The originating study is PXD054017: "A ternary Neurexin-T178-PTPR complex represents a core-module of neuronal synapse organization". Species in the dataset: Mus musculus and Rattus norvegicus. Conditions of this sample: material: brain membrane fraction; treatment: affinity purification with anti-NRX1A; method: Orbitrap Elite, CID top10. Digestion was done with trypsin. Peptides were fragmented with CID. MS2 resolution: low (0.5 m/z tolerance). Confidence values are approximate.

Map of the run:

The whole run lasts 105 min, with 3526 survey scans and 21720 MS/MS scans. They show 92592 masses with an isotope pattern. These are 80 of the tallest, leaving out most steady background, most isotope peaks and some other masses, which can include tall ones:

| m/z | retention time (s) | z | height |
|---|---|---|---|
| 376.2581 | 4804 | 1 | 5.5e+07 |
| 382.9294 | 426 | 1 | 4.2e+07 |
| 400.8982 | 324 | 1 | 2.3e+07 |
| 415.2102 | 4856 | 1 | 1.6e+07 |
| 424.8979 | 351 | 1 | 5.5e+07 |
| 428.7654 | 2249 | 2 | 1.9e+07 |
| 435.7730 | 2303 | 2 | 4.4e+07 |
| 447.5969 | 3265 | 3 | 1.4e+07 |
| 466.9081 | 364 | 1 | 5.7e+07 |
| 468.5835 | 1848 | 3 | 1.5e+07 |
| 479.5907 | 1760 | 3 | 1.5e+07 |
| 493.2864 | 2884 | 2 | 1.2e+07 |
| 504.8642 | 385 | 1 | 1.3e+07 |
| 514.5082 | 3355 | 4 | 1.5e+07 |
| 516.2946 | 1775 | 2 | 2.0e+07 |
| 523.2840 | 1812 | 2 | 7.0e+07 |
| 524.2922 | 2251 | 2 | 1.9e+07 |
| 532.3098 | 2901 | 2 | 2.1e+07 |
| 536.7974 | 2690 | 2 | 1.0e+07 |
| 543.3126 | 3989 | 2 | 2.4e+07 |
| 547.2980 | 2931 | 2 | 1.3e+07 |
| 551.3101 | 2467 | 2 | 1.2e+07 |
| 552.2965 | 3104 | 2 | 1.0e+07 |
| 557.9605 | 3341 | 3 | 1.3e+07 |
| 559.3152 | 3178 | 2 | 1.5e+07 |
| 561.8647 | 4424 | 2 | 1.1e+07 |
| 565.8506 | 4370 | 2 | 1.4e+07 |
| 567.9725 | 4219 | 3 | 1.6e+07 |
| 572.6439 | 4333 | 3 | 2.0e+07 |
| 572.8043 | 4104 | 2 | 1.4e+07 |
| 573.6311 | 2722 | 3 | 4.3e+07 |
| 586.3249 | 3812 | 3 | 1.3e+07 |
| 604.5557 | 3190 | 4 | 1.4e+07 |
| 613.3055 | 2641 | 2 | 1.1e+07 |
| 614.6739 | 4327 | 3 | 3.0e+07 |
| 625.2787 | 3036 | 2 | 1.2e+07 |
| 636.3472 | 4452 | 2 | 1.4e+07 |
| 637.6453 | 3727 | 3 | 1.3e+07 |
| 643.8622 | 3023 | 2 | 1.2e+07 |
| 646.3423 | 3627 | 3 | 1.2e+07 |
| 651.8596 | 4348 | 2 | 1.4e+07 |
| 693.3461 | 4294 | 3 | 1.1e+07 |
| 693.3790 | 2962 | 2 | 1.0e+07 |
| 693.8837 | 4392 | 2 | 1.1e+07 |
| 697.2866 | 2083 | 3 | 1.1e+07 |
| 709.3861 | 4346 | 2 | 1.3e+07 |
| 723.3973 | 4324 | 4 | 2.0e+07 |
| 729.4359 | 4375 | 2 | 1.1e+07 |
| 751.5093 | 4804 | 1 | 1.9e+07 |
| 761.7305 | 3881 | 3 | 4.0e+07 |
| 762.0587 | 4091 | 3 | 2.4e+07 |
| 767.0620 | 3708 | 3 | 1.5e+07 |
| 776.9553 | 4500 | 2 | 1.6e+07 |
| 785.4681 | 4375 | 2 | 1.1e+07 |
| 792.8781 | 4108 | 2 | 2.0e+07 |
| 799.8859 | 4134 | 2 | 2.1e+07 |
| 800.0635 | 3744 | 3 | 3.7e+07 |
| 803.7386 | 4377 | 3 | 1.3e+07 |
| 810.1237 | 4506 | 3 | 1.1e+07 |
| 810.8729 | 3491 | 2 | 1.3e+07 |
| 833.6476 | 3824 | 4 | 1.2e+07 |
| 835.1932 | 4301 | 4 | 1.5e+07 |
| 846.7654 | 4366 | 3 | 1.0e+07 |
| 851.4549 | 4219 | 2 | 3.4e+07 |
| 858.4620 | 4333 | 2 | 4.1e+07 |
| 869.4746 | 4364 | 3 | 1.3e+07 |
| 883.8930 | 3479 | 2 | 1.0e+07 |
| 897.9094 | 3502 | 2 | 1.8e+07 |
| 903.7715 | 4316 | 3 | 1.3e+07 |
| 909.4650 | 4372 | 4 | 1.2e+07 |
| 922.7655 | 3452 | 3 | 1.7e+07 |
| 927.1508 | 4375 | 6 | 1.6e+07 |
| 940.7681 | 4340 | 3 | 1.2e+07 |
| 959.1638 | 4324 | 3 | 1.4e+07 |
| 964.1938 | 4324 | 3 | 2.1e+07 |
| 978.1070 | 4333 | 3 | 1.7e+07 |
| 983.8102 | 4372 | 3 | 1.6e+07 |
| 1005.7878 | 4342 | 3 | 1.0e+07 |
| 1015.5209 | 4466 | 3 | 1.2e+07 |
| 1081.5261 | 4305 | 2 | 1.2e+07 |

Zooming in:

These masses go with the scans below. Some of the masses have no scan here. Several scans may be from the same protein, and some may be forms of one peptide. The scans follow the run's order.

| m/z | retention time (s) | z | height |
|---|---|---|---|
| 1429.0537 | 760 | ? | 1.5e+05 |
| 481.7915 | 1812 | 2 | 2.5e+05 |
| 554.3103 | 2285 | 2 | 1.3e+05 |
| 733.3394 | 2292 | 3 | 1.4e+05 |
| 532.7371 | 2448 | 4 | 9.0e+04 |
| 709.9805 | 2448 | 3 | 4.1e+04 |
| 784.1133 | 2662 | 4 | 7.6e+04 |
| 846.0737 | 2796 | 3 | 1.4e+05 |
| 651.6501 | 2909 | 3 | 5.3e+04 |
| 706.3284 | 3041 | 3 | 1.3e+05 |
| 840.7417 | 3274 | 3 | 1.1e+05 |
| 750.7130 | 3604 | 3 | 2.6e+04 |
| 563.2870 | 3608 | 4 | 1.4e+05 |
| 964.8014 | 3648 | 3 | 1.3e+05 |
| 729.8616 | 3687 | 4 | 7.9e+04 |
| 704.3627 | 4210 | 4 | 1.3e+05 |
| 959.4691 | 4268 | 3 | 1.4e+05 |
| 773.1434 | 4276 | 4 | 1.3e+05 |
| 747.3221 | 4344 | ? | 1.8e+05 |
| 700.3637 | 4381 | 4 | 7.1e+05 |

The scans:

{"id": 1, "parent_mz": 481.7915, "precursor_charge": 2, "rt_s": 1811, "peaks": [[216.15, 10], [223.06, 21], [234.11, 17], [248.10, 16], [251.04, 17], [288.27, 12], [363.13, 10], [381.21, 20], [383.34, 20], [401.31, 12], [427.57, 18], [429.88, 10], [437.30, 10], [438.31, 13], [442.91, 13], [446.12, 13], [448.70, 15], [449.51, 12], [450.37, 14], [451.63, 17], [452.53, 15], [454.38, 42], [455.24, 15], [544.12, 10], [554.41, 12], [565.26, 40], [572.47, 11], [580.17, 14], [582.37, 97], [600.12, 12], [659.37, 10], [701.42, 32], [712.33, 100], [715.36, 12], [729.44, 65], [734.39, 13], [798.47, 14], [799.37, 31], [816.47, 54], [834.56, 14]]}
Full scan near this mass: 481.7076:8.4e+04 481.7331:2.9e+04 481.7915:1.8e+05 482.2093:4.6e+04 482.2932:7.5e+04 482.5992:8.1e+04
Explained peaks: {"y2 +SK": 234.11, "y3 +F": 381.21, "y5 +AQ": 580.17, "b3 +RII": 383.34, "b4 +A": 454.38, "b5 +Q": 582.37, "b6 +F": 729.44, "b7 +S": 816.47, "y2-H2O": 216.15, "b4-NH3": 437.30, "b7-H2O": 798.47, "a5": 554.41, "b4 M+1": 455.24}
Best hit: RIIAQFSK
Match confidence: firm
Lower-ranked matches: none close
From: NHS-like protein 2 (Nhsl2, B1AXH1)

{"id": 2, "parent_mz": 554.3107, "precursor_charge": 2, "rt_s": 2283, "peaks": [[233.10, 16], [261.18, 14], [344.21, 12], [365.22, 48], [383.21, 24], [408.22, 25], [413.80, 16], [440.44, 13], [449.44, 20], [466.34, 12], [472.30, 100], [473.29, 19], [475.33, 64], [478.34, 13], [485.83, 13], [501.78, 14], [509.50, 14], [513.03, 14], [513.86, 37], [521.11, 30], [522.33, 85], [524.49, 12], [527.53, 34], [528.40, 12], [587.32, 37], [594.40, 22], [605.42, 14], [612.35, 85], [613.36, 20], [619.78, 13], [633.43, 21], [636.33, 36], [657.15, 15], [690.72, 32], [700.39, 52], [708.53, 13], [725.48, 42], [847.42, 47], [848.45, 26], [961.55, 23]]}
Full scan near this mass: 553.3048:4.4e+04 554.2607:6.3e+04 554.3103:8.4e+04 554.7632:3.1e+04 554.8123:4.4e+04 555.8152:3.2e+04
Explained peaks: {"y4": 475.33, "y5 +H": 612.35, "y6 +L": 725.48, "y7 2+ +T": 413.80, "y8 2+ +A": 449.44, "b4": 383.21, "b6 +LH": 633.43, "b9 +SQL": 961.55, "y5-H2O": 594.40, "y8-H2O 2+": 440.44, "b4-H2O": 365.22, "b5-H2O": 478.34, "a6": 605.42, "y5 M+1": 613.36}
Best hit: [-17.0265]-QVATLHSQLK
Match confidence: firm
Lower-ranked matches: none close
From: Protein KIBRA (Wwc1, Q5SXA9)

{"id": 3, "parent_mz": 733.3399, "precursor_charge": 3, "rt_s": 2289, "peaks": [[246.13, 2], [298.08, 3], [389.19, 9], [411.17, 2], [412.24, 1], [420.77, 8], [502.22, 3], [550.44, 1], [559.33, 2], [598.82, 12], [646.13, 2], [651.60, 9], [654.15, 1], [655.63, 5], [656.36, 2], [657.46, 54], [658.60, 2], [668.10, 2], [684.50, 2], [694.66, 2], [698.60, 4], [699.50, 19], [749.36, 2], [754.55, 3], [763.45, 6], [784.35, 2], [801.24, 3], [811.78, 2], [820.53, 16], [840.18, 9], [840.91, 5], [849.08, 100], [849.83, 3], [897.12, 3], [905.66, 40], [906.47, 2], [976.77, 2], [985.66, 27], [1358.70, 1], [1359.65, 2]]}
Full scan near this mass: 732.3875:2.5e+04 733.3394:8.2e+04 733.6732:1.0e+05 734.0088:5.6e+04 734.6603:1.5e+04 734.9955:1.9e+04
Explained peaks: {"y7 2+": 420.77, "y10 2+ +PC[+57.0215]V": 598.82, "y11 2+ +N": 655.63, "y12 2+ +S": 699.50, "y13 2+ +Q": 763.45, "y14 2+ +N": 820.53, "y15 2+ +G": 849.08, "y16 2+ +I": 905.66, "y17 2+ +C[+57.0215]": 985.66, "y17 3+": 657.46, "b3 +DIC[+57.0215]": 389.19, "b4 +I": 502.22, "b7 +GNQ": 801.24, "y13-H2O 2+": 754.55, "y7 or y15-H2O 2+": 840.18}
Best hit: DIC[+57.0215]IGNQSNPC[+57.0215]VPNNKN[+0.9840]PR
Match confidence: tentative
Lower-ranked matches: DIC[+57.0215]IGNQSNPC[+57.0215]VPNN[+0.9840]KNPR, speculative; DIC[+57.0215]IGNQSNPC[+57.0215]VPN[+0.9840]NKNPR, speculative
From: Glutamate receptor ionotropic, NMDA 2B (Grin2b, Q01097)

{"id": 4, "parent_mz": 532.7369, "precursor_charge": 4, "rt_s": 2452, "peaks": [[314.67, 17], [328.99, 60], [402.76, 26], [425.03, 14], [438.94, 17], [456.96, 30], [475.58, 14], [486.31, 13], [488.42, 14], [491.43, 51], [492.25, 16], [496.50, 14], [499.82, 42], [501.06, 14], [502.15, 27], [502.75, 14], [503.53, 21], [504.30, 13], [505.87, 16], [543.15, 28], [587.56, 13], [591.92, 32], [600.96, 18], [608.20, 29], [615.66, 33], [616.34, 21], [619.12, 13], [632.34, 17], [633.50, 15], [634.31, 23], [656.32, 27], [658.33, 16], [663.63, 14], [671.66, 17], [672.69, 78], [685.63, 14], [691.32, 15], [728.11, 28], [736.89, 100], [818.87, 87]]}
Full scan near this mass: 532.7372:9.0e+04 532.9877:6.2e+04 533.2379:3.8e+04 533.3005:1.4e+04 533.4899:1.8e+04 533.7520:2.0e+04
Explained peaks: {"y3 +PGR": 328.99, "y9 2+": 608.20, "y10 2+ +E": 672.69, "y11 2+ +Q": 736.89, "b6": 543.15, "b7 +I": 656.32, "b11 2+": 615.66, "b14 2+ +EDY": 818.87}
Best hit: GHGGSFIQEC[+57.0215]REDYYPGR
Match confidence: firm
Lower-ranked matches: none close
From: Prickle-like protein 2 (Prickle2, Q80Y24)

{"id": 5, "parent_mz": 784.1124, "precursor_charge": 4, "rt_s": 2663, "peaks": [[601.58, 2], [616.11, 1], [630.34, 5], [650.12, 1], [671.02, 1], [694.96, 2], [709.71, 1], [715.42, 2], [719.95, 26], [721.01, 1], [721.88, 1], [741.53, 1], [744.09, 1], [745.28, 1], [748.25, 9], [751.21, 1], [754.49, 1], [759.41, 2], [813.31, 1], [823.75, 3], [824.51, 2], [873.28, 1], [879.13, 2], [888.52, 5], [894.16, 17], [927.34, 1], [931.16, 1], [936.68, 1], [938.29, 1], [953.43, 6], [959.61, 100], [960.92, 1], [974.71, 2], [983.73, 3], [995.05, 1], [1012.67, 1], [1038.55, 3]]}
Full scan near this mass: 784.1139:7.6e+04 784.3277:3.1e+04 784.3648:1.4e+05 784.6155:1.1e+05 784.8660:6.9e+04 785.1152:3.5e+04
Explained peaks: {"y12 2+": 694.96, "y13 2+ +E": 759.41, "y14 2+ +E": 823.75, "y15 2+ +E": 888.52, "y22 3+": 894.16, "y24 3+ +PV": 959.61}
Best hit: GSIPVPKYEEEEEEEEGGISTQQC[+57.0215]RPR
Match confidence: good
Lower-ranked matches: none close
From: Prickle-like protein 2 (Prickle2, Q80Y24)

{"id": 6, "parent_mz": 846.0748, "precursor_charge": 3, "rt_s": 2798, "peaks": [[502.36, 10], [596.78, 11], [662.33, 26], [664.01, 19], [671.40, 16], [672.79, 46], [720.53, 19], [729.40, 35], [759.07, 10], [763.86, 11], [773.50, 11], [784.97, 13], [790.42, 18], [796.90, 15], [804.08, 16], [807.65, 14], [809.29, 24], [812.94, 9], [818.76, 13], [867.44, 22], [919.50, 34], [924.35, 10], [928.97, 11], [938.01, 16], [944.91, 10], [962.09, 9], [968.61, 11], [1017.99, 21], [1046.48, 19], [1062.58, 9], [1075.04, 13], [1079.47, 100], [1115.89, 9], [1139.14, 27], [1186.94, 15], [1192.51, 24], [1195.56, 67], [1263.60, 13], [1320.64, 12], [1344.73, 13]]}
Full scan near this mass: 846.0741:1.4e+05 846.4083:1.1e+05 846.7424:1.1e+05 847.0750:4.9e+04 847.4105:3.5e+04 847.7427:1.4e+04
Explained peaks: {"y5": 502.36, "y6 +C[+57.0215]": 662.33, "y7 +Q": 790.42, "y8 +E": 919.50, "y9 +C[+57.0215]": 1079.47, "y10 +I": 1192.51, "y10 2+": 596.78, "y11 +A": 1263.60, "y12 +G": 1320.64, "y14 2+ +M[+15.9949]T": 784.97, "b6": 671.40, "b8 +PV": 867.44, "b9 +T": 968.61, "b13": 1344.73, "b13 2+": 672.79, "b14 2+ +I": 729.40, "b15 2+ +C[+57.0215]": 809.29, "b17 2+ +EQ": 938.01, "b18 2+ +C[+57.0215]": 1017.99, "b20 2+ +GG": 1075.04, "b21 2+ +Q": 1139.14, "b22 2+ +I": 1195.56, "b13-H2O 2+": 664.01, "b14-H2O 2+": 720.53, "b17-H2O 2+": 928.97, "b19 2+ or y19-H2O 2+": 1046.48}
Best hit: GNVRPFPVTM[+15.9949]TGAIC[+57.0215]EQC[+57.0215]GGQIK
Match confidence: firm
Lower-ranked matches: none close
From: Prickle-like protein 2 (Prickle2, Q80Y24)

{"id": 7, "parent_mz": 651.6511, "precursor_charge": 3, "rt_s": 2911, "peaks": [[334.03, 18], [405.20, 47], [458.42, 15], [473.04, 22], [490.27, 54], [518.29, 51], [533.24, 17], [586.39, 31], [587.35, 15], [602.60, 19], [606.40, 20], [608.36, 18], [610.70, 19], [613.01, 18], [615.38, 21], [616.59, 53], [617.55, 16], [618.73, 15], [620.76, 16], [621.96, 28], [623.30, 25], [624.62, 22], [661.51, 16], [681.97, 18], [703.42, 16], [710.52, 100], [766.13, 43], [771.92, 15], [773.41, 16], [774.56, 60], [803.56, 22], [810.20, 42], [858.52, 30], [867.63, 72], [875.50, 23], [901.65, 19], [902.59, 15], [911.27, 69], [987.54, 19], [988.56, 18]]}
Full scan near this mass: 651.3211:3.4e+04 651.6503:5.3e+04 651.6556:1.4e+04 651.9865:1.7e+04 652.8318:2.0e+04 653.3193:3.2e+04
Explained peaks: {"y4": 458.42, "y5 +Q": 586.39, "y8 +DEA": 901.65, "y12 2+": 681.97, "y13 2+ +G": 710.52, "y15 2+ +AQ[+0.9840]": 810.20, "y17 2+ +SD": 911.27, "y17 3+": 608.36, "b3 +MSD": 334.03, "b4 +A": 405.20, "y5 M+1": 587.35}
Best hit: MSDAQ[+0.9840]GGYKLDEAQAVLR
Match confidence: tentative
Lower-ranked matches: MSDAQGGYKLDEAQ[+0.9840]AVLR, speculative; MSDAQGGYKLDEAQAVLR via the M+1 peak, speculative
From: Protein KIBRA (Wwc1, Q5SXA9)

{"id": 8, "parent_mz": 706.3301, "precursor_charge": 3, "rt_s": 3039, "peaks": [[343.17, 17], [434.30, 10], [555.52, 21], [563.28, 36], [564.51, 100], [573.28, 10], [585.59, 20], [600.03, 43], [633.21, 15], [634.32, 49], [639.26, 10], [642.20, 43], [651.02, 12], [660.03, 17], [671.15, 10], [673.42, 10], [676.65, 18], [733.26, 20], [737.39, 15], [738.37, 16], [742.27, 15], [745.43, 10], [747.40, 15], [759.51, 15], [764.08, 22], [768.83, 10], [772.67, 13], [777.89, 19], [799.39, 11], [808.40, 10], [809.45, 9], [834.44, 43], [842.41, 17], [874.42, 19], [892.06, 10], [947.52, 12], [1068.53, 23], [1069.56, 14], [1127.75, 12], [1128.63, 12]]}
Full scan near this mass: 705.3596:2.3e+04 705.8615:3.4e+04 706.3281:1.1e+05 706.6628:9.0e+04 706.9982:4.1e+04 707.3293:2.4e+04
Explained peaks: {"y3 +VC[+57.0215]R": 434.30, "y4 +E": 563.28, "y5 +A": 634.32, "y6 +L": 747.40, "y7 +S": 834.44, "y8 +I": 947.52, "b12 2+": 642.20, "b14 2+ +SL": 742.27, "b15 2+ +A": 777.89, "b16 2+ +E": 842.41, "b17 2+ +V": 892.06, "b15-H2O 2+": 768.83}
Best hit: SHTEEC[+57.0215]LGGAQISLAEVC[+57.0215]R
Match confidence: good
Lower-ranked matches: none close
From: Protein KIBRA (Wwc1, Q5SXA9)

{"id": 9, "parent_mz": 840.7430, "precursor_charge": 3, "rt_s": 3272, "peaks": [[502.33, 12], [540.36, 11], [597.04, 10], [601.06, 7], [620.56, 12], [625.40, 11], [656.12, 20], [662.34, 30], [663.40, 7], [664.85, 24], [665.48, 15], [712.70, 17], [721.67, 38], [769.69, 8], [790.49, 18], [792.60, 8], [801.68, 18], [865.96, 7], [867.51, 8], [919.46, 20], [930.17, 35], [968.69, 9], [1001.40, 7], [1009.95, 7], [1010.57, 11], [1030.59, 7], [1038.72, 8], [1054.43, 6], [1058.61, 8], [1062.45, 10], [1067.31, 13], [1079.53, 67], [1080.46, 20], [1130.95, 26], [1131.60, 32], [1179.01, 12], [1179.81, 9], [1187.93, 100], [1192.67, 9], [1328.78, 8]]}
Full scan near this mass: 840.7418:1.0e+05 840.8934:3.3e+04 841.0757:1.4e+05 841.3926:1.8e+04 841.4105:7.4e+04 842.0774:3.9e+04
Compared with scan 6, the neutral mass is about 16.00 Da lighter. The peaks in common include that scan's b9, y5, y6, y7, y8, y9, y10 and y10 2+. Moved by the same mass, divided by the ion's charge: that scan's b13 to 1328.78, b13 2+ to 664.85, b14 2+ to 721.67, b15 2+ to 801.68, b17 2+ to 930.17.
Explained peaks: {"y5": 502.33, "y6 +C[+57.0215]": 662.34, "y7 +Q": 790.49, "y8 +E": 919.46, "y9 +C[+57.0215]": 1079.53, "y9 2+": 540.36, "y10 +I": 1192.67, "y10 2+": 597.04, "b8": 867.51, "b9 +T": 968.69, "b11 2+ +MT": 601.06, "b13 +GA": 1328.78, "b13 2+": 664.85, "b14 2+ +I": 721.67, "b15 2+ +C[+57.0215]": 801.68, "b16 2+ +E": 865.96, "b17 2+ +Q": 930.17, "b18 2+ +C[+57.0215]": 1009.95, "b20 2+ +GG": 1067.31, "b21 2+ +Q": 1130.95, "b22 2+ +I": 1187.93, "y9-NH3": 1062.45, "b12-H2O 2+": 620.56, "b13-H2O 2+": 656.12, "b15-H2O 2+": 792.60, "y6 M+1": 663.40, "y9 M+1": 1080.46}
Best hit: GNVRPFPVTMTGAIC[+57.0215]EQC[+57.0215]GGQIK
Match confidence: firm
Lower-ranked matches: none close
From: Prickle-like protein 2 (Prickle2, Q80Y24)

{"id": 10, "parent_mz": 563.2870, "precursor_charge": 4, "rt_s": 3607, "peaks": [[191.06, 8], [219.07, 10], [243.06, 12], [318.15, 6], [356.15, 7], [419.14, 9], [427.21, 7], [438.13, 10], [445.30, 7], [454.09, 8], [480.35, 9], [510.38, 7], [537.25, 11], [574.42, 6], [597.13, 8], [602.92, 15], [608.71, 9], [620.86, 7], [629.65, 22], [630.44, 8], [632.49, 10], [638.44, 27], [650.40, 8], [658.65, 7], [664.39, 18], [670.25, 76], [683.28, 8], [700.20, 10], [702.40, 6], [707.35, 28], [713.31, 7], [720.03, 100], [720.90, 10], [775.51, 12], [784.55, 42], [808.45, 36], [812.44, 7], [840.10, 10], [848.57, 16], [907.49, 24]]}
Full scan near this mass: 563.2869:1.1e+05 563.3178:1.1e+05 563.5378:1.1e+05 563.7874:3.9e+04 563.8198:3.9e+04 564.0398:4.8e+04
Explained peaks: {"y8 2+": 510.38, "y9 2+ +Q": 574.42, "y10 2+ +Q": 638.44, "y11 2+ +Y": 720.03, "y11 3+": 480.35, "y12 2+ +E": 784.55, "y13 2+ +Q": 848.57, "y14 3+ +Q": 608.71, "y15 3+ +A": 632.49, "y16 3+ +L": 670.25, "y17 3+ +E": 713.31, "b2 +LE": 243.06, "b3 +L": 356.15, "b4 +A": 427.21, "b6 +QQ": 683.28, "b7 +E": 812.44, "y12-H2O 2+": 775.51, "b5-H2O": 537.25}
Best hit: LELAQQEYQQLHAVWEHK
Match confidence: firm
Lower-ranked matches: none close
From: Protein KIBRA (Wwc1, Q5SXA9)

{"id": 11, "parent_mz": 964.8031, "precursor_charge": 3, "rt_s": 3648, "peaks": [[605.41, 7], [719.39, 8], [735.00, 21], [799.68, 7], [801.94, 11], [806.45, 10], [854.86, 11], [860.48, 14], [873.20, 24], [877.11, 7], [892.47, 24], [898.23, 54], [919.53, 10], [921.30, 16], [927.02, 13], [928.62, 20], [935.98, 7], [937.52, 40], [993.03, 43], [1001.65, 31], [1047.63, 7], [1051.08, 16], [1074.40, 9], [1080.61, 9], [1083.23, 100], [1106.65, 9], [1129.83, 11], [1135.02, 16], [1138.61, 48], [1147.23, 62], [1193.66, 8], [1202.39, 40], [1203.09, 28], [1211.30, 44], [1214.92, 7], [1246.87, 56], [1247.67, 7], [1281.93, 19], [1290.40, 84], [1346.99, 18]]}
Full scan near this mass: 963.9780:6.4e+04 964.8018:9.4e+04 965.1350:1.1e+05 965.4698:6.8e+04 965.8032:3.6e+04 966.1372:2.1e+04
Explained peaks: {"y5": 605.41, "y6 +N": 719.39, "y7 +S": 806.45, "y8 +L": 919.53, "y9 +Q": 1047.63, "y13 2+": 735.00, "y14 2+ +E": 799.68, "y15 2+ +M[+15.9949]": 873.20, "y16 2+ +E": 937.52, "y17 2+ +Q": 1001.65, "y18 2+ +Y": 1083.23, "y19 2+ +Q": 1147.23, "y20 2+ +Q": 1211.30, "y21 2+ +A": 1246.87, "y22 2+ +S": 1290.40, "y22 3+": 860.48, "y23 2+ +L": 1346.99, "y23 3+": 898.23, "y24 3+ +L": 935.98, "b15 2+": 854.86, "y16-H2O 2+": 928.62}
Best hit: SLLSAQQYQEM[+15.9949]EGNLHQLSNPLGYR
Match confidence: firm
Lower-ranked matches: none close
From: Prickle-like protein 2 (Prickle2, Q80Y24)

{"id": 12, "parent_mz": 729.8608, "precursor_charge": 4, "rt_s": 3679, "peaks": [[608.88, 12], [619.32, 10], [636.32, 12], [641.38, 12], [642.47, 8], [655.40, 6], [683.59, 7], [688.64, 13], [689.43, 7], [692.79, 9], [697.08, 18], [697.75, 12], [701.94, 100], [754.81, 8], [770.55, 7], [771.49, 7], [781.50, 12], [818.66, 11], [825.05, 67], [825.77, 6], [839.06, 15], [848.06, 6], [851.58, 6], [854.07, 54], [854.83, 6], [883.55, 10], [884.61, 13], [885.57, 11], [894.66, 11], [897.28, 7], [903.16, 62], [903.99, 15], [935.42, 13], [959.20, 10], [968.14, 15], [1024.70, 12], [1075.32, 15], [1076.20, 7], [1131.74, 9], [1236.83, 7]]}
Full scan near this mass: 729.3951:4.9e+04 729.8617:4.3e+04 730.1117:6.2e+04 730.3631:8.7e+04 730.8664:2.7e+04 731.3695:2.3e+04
Explained peaks: {"y12 2+": 608.88, "y13 2+ +C[+57.0215]": 688.64, "y15 2+ +GK": 781.50, "y16 2+ +D": 839.06, "y18 2+ +EE": 968.14, "y19 2+ +L": 1024.70, "y19 3+": 683.59, "y20 2+ +T": 1075.32, "y21 2+ +I": 1131.74, "y21 3+": 754.81, "y23 2+ +PI": 1236.83, "y23 3+": 825.05, "y24 3+ +S": 854.07, "y26 3+ +PF": 935.42, "b6": 655.40, "y25 3+ or y17 2+": 903.16}
Best hit: LPFSPIITLEEDGKC[+57.0215]PSTGDDQKSPGK
Match confidence: good
Lower-ranked matches: none close
From: NHS-like protein 2 (Nhsl2, B1AXH1)

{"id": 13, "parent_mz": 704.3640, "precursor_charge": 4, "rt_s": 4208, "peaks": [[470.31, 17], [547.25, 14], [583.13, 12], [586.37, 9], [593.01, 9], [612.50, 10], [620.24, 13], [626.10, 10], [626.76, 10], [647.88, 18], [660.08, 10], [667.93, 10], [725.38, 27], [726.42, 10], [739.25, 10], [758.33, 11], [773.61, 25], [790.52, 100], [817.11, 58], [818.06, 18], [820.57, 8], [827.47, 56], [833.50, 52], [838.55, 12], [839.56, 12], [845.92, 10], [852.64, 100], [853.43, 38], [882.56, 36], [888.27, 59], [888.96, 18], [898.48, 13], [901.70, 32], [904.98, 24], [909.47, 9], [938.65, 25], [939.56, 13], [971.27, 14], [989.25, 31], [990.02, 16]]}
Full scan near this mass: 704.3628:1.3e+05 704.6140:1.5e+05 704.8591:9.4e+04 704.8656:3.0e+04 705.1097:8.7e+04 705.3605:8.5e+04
Explained peaks: {"y13 2+": 773.61, "y14 2+ +S": 817.11, "y15 2+ +A": 852.64, "y16 2+ +A": 888.27, "y17 2+ +T": 938.65, "y18 2+ +T": 989.25, "b7": 725.38, "b8 +I": 838.55, "y4 or b9 2+": 470.31, "b7 M+1": 726.42}
Best hit: VRDGIAIITTAASDM[+15.9949]LSEHSFIPEPK
Match confidence: good
Lower-ranked matches: none close
From: Glutamate receptor ionotropic, NMDA 2B (Grin2b, Q01097)

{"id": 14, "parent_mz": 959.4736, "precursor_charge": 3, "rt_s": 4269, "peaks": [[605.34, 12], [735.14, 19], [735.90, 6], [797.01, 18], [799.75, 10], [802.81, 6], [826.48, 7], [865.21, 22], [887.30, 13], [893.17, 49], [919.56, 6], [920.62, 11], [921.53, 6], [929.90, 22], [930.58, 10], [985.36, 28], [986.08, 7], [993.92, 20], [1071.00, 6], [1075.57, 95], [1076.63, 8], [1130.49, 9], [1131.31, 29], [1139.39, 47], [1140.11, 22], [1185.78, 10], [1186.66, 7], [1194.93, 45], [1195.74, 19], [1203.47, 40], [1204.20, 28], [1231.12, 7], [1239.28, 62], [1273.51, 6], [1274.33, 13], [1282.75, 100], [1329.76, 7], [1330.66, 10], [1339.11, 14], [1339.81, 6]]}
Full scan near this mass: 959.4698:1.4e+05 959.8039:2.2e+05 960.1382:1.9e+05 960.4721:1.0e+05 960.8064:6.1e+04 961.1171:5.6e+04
Relative to scan 11, this peptide measures about 15.99 Da lighter. Recurring here: scan 11's y5, y8, y13 2+ and y14 2+. Shifted by that mass, divided by the ion's charge: that scan's y15 2+ to 865.21, y16 2+ to 929.90, y17 2+ to 993.92, y19 2+ to 1139.39, y20 2+ to 1203.47.
Explained peaks: {"y5": 605.34, "y8 +LSN": 919.56, "y13 2+": 735.14, "y14 2+ +E": 799.75, "y15 2+ +M": 865.21, "y16 2+ +E": 929.90, "y17 2+ +Q": 993.92, "y19 2+ +QY": 1139.39, "y20 2+ +Q": 1203.47, "y23 2+ +LSA": 1339.11, "y23 3+": 893.17, "y24 3+ +L": 930.58, "y16-H2O 2+": 920.62, "y23-H2O 2+": 1329.76}
Best hit: SLLSAQQYQEMEGNLHQLSNPLGYR
Match confidence: good
Lower-ranked matches: none close
From: Prickle-like protein 2 (Prickle2, Q80Y24)

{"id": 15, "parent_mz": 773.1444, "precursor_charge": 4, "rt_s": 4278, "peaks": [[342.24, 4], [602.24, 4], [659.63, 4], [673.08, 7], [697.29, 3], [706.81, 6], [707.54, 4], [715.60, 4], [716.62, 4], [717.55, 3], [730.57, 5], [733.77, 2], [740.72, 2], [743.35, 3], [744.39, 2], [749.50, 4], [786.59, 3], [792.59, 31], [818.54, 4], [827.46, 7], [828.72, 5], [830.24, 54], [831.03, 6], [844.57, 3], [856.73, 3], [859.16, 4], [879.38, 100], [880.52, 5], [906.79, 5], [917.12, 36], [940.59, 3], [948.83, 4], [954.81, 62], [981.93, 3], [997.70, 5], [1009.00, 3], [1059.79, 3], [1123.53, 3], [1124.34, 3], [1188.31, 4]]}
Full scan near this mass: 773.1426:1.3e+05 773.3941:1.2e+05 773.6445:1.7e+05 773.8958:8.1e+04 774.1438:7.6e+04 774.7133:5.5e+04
Explained peaks: {"y7": 827.46, "y8 +I": 940.59, "y18 2+": 1009.00, "y19 2+ +T": 1059.79, "y22 2+ +EGA": 1188.31, "y22 3+": 792.59, "y23 3+ +L": 830.24, "y24 3+ +F": 879.38, "y25 3+ +L": 917.12, "y26 3+ +L": 954.81, "b3 +VEL": 342.24, "b6 +LFL": 715.60, "b7 +E": 844.57}
Best hit: VELLFLEGATGFRPSGC[+57.0215]ITTIHEDEVAK
Match confidence: firm
Lower-ranked matches: none close
From: Protein KIBRA (Wwc1, Q5SXA9)

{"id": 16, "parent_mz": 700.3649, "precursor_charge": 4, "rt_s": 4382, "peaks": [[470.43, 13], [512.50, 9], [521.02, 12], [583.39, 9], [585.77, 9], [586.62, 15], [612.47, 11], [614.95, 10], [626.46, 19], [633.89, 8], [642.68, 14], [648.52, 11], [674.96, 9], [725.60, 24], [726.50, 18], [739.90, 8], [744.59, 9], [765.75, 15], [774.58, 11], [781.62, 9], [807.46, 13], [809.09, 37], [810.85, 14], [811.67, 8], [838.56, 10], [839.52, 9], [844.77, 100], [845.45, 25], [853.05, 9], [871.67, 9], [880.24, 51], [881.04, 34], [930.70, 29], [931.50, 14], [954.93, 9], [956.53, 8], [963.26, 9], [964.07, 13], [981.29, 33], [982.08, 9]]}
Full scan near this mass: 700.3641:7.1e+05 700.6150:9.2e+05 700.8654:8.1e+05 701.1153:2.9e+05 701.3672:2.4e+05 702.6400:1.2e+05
Against scan 13, the neutral mass is about 16.00 Da lighter. Recurring here: that scan's b7 and b8. Shifted by that mass, divided by the ion's charge: that scan's y13 2+ to 765.75, y14 2+ to 809.09, y15 2+ to 844.77, y16 2+ to 880.24, y17 2+ to 930.70.
Explained peaks: {"y4": 470.43, "y5 +I": 583.39, "y11 2+": 642.68, "y13 2+ +DM": 765.75, "y14 2+ +S": 809.09, "y15 2+ +A": 844.77, "y16 2+ +A": 880.24, "y17 2+ +T": 930.70, "y18 2+ +T": 981.29, "b6": 612.47, "b7 +I": 725.60, "b8 +I": 838.56, "b10 2+ +TT": 521.02}
Best hit: VRDGIAIITTAASDMLSEHSFIPEPK
Match confidence: firm
Lower-ranked matches: none close
From: Glutamate receptor ionotropic, NMDA 2B (Grin2b, Q01097)

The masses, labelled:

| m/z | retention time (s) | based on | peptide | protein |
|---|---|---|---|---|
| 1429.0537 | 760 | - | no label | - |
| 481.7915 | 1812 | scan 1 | RIIAQFSK | Nhsl2 |
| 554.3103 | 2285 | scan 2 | [-17.0265]-QVATLHSQLK | Wwc1 |
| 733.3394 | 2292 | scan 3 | DIC[+57.0215]IGNQSNPC[+57.0215]VPNNKN[+0.9840]PR (site uncertain) | Grin2b |
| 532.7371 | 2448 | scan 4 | GHGGSFIQEC[+57.0215]REDYYPGR | Prickle2 |
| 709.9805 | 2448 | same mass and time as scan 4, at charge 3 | GHGGSFIQEC[+57.0215]REDYYPGR | Prickle2 |
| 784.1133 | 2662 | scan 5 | GSIPVPKYEEEEEEEEGGISTQQC[+57.0215]RPR | Prickle2 |
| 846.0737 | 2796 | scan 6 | GNVRPFPVTM[+15.9949]TGAIC[+57.0215]EQC[+57.0215]GGQIK | Prickle2 |
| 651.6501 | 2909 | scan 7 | MSDAQ[+0.9840]GGYKLDEAQAVLR (modification uncertain) | Wwc1 |
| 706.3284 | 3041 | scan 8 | SHTEEC[+57.0215]LGGAQISLAEVC[+57.0215]R | Wwc1 |
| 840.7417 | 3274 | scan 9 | GNVRPFPVTMTGAIC[+57.0215]EQC[+57.0215]GGQIK | Prickle2 |
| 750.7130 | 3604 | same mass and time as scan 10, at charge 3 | LELAQQEYQQLHAVWEHK | Wwc1 |
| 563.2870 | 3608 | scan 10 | LELAQQEYQQLHAVWEHK | Wwc1 |
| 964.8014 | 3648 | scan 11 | SLLSAQQYQEM[+15.9949]EGNLHQLSNPLGYR | Prickle2 |
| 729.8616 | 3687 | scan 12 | LPFSPIITLEEDGKC[+57.0215]PSTGDDQKSPGK | Nhsl2 |
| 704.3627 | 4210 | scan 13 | VRDGIAIITTAASDM[+15.9949]LSEHSFIPEPK | Grin2b |
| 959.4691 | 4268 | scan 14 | SLLSAQQYQEMEGNLHQLSNPLGYR | Prickle2 |
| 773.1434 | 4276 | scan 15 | VELLFLEGATGFRPSGC[+57.0215]ITTIHEDEVAK | Wwc1 |
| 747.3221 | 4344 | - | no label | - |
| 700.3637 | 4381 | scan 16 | VRDGIAIITTAASDMLSEHSFIPEPK | Grin2b |

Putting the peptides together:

- Scans 1 and 12: 2 peptides of NHS-like protein 2 (Nhsl2, B1AXH1). These scans cover residues 1025-1051 and 1202-1209 of its 1219 residues.
- Scans 2, 7, 8, 10 and 15: 5 peptides of Protein KIBRA (Wwc1, Q5SXA9). These scans cover residues 121-138, 202-219, 415-424, 481-508 and 755-773 of its 1104 residues.
- Scans 3, 13 and 16: 2 peptides of Glutamate receptor ionotropic, NMDA 2B (Grin2b, Q01097). These scans cover residues 293-318 and 1443-1461 of its 1482 residues.
- Scans 4, 5, 6, 9, 11 and 14: 4 peptides of Prickle-like protein 2 (Prickle2, Q80Y24). These scans cover residues 116-138, 459-476, 496-522 and 608-632 of its 845 residues.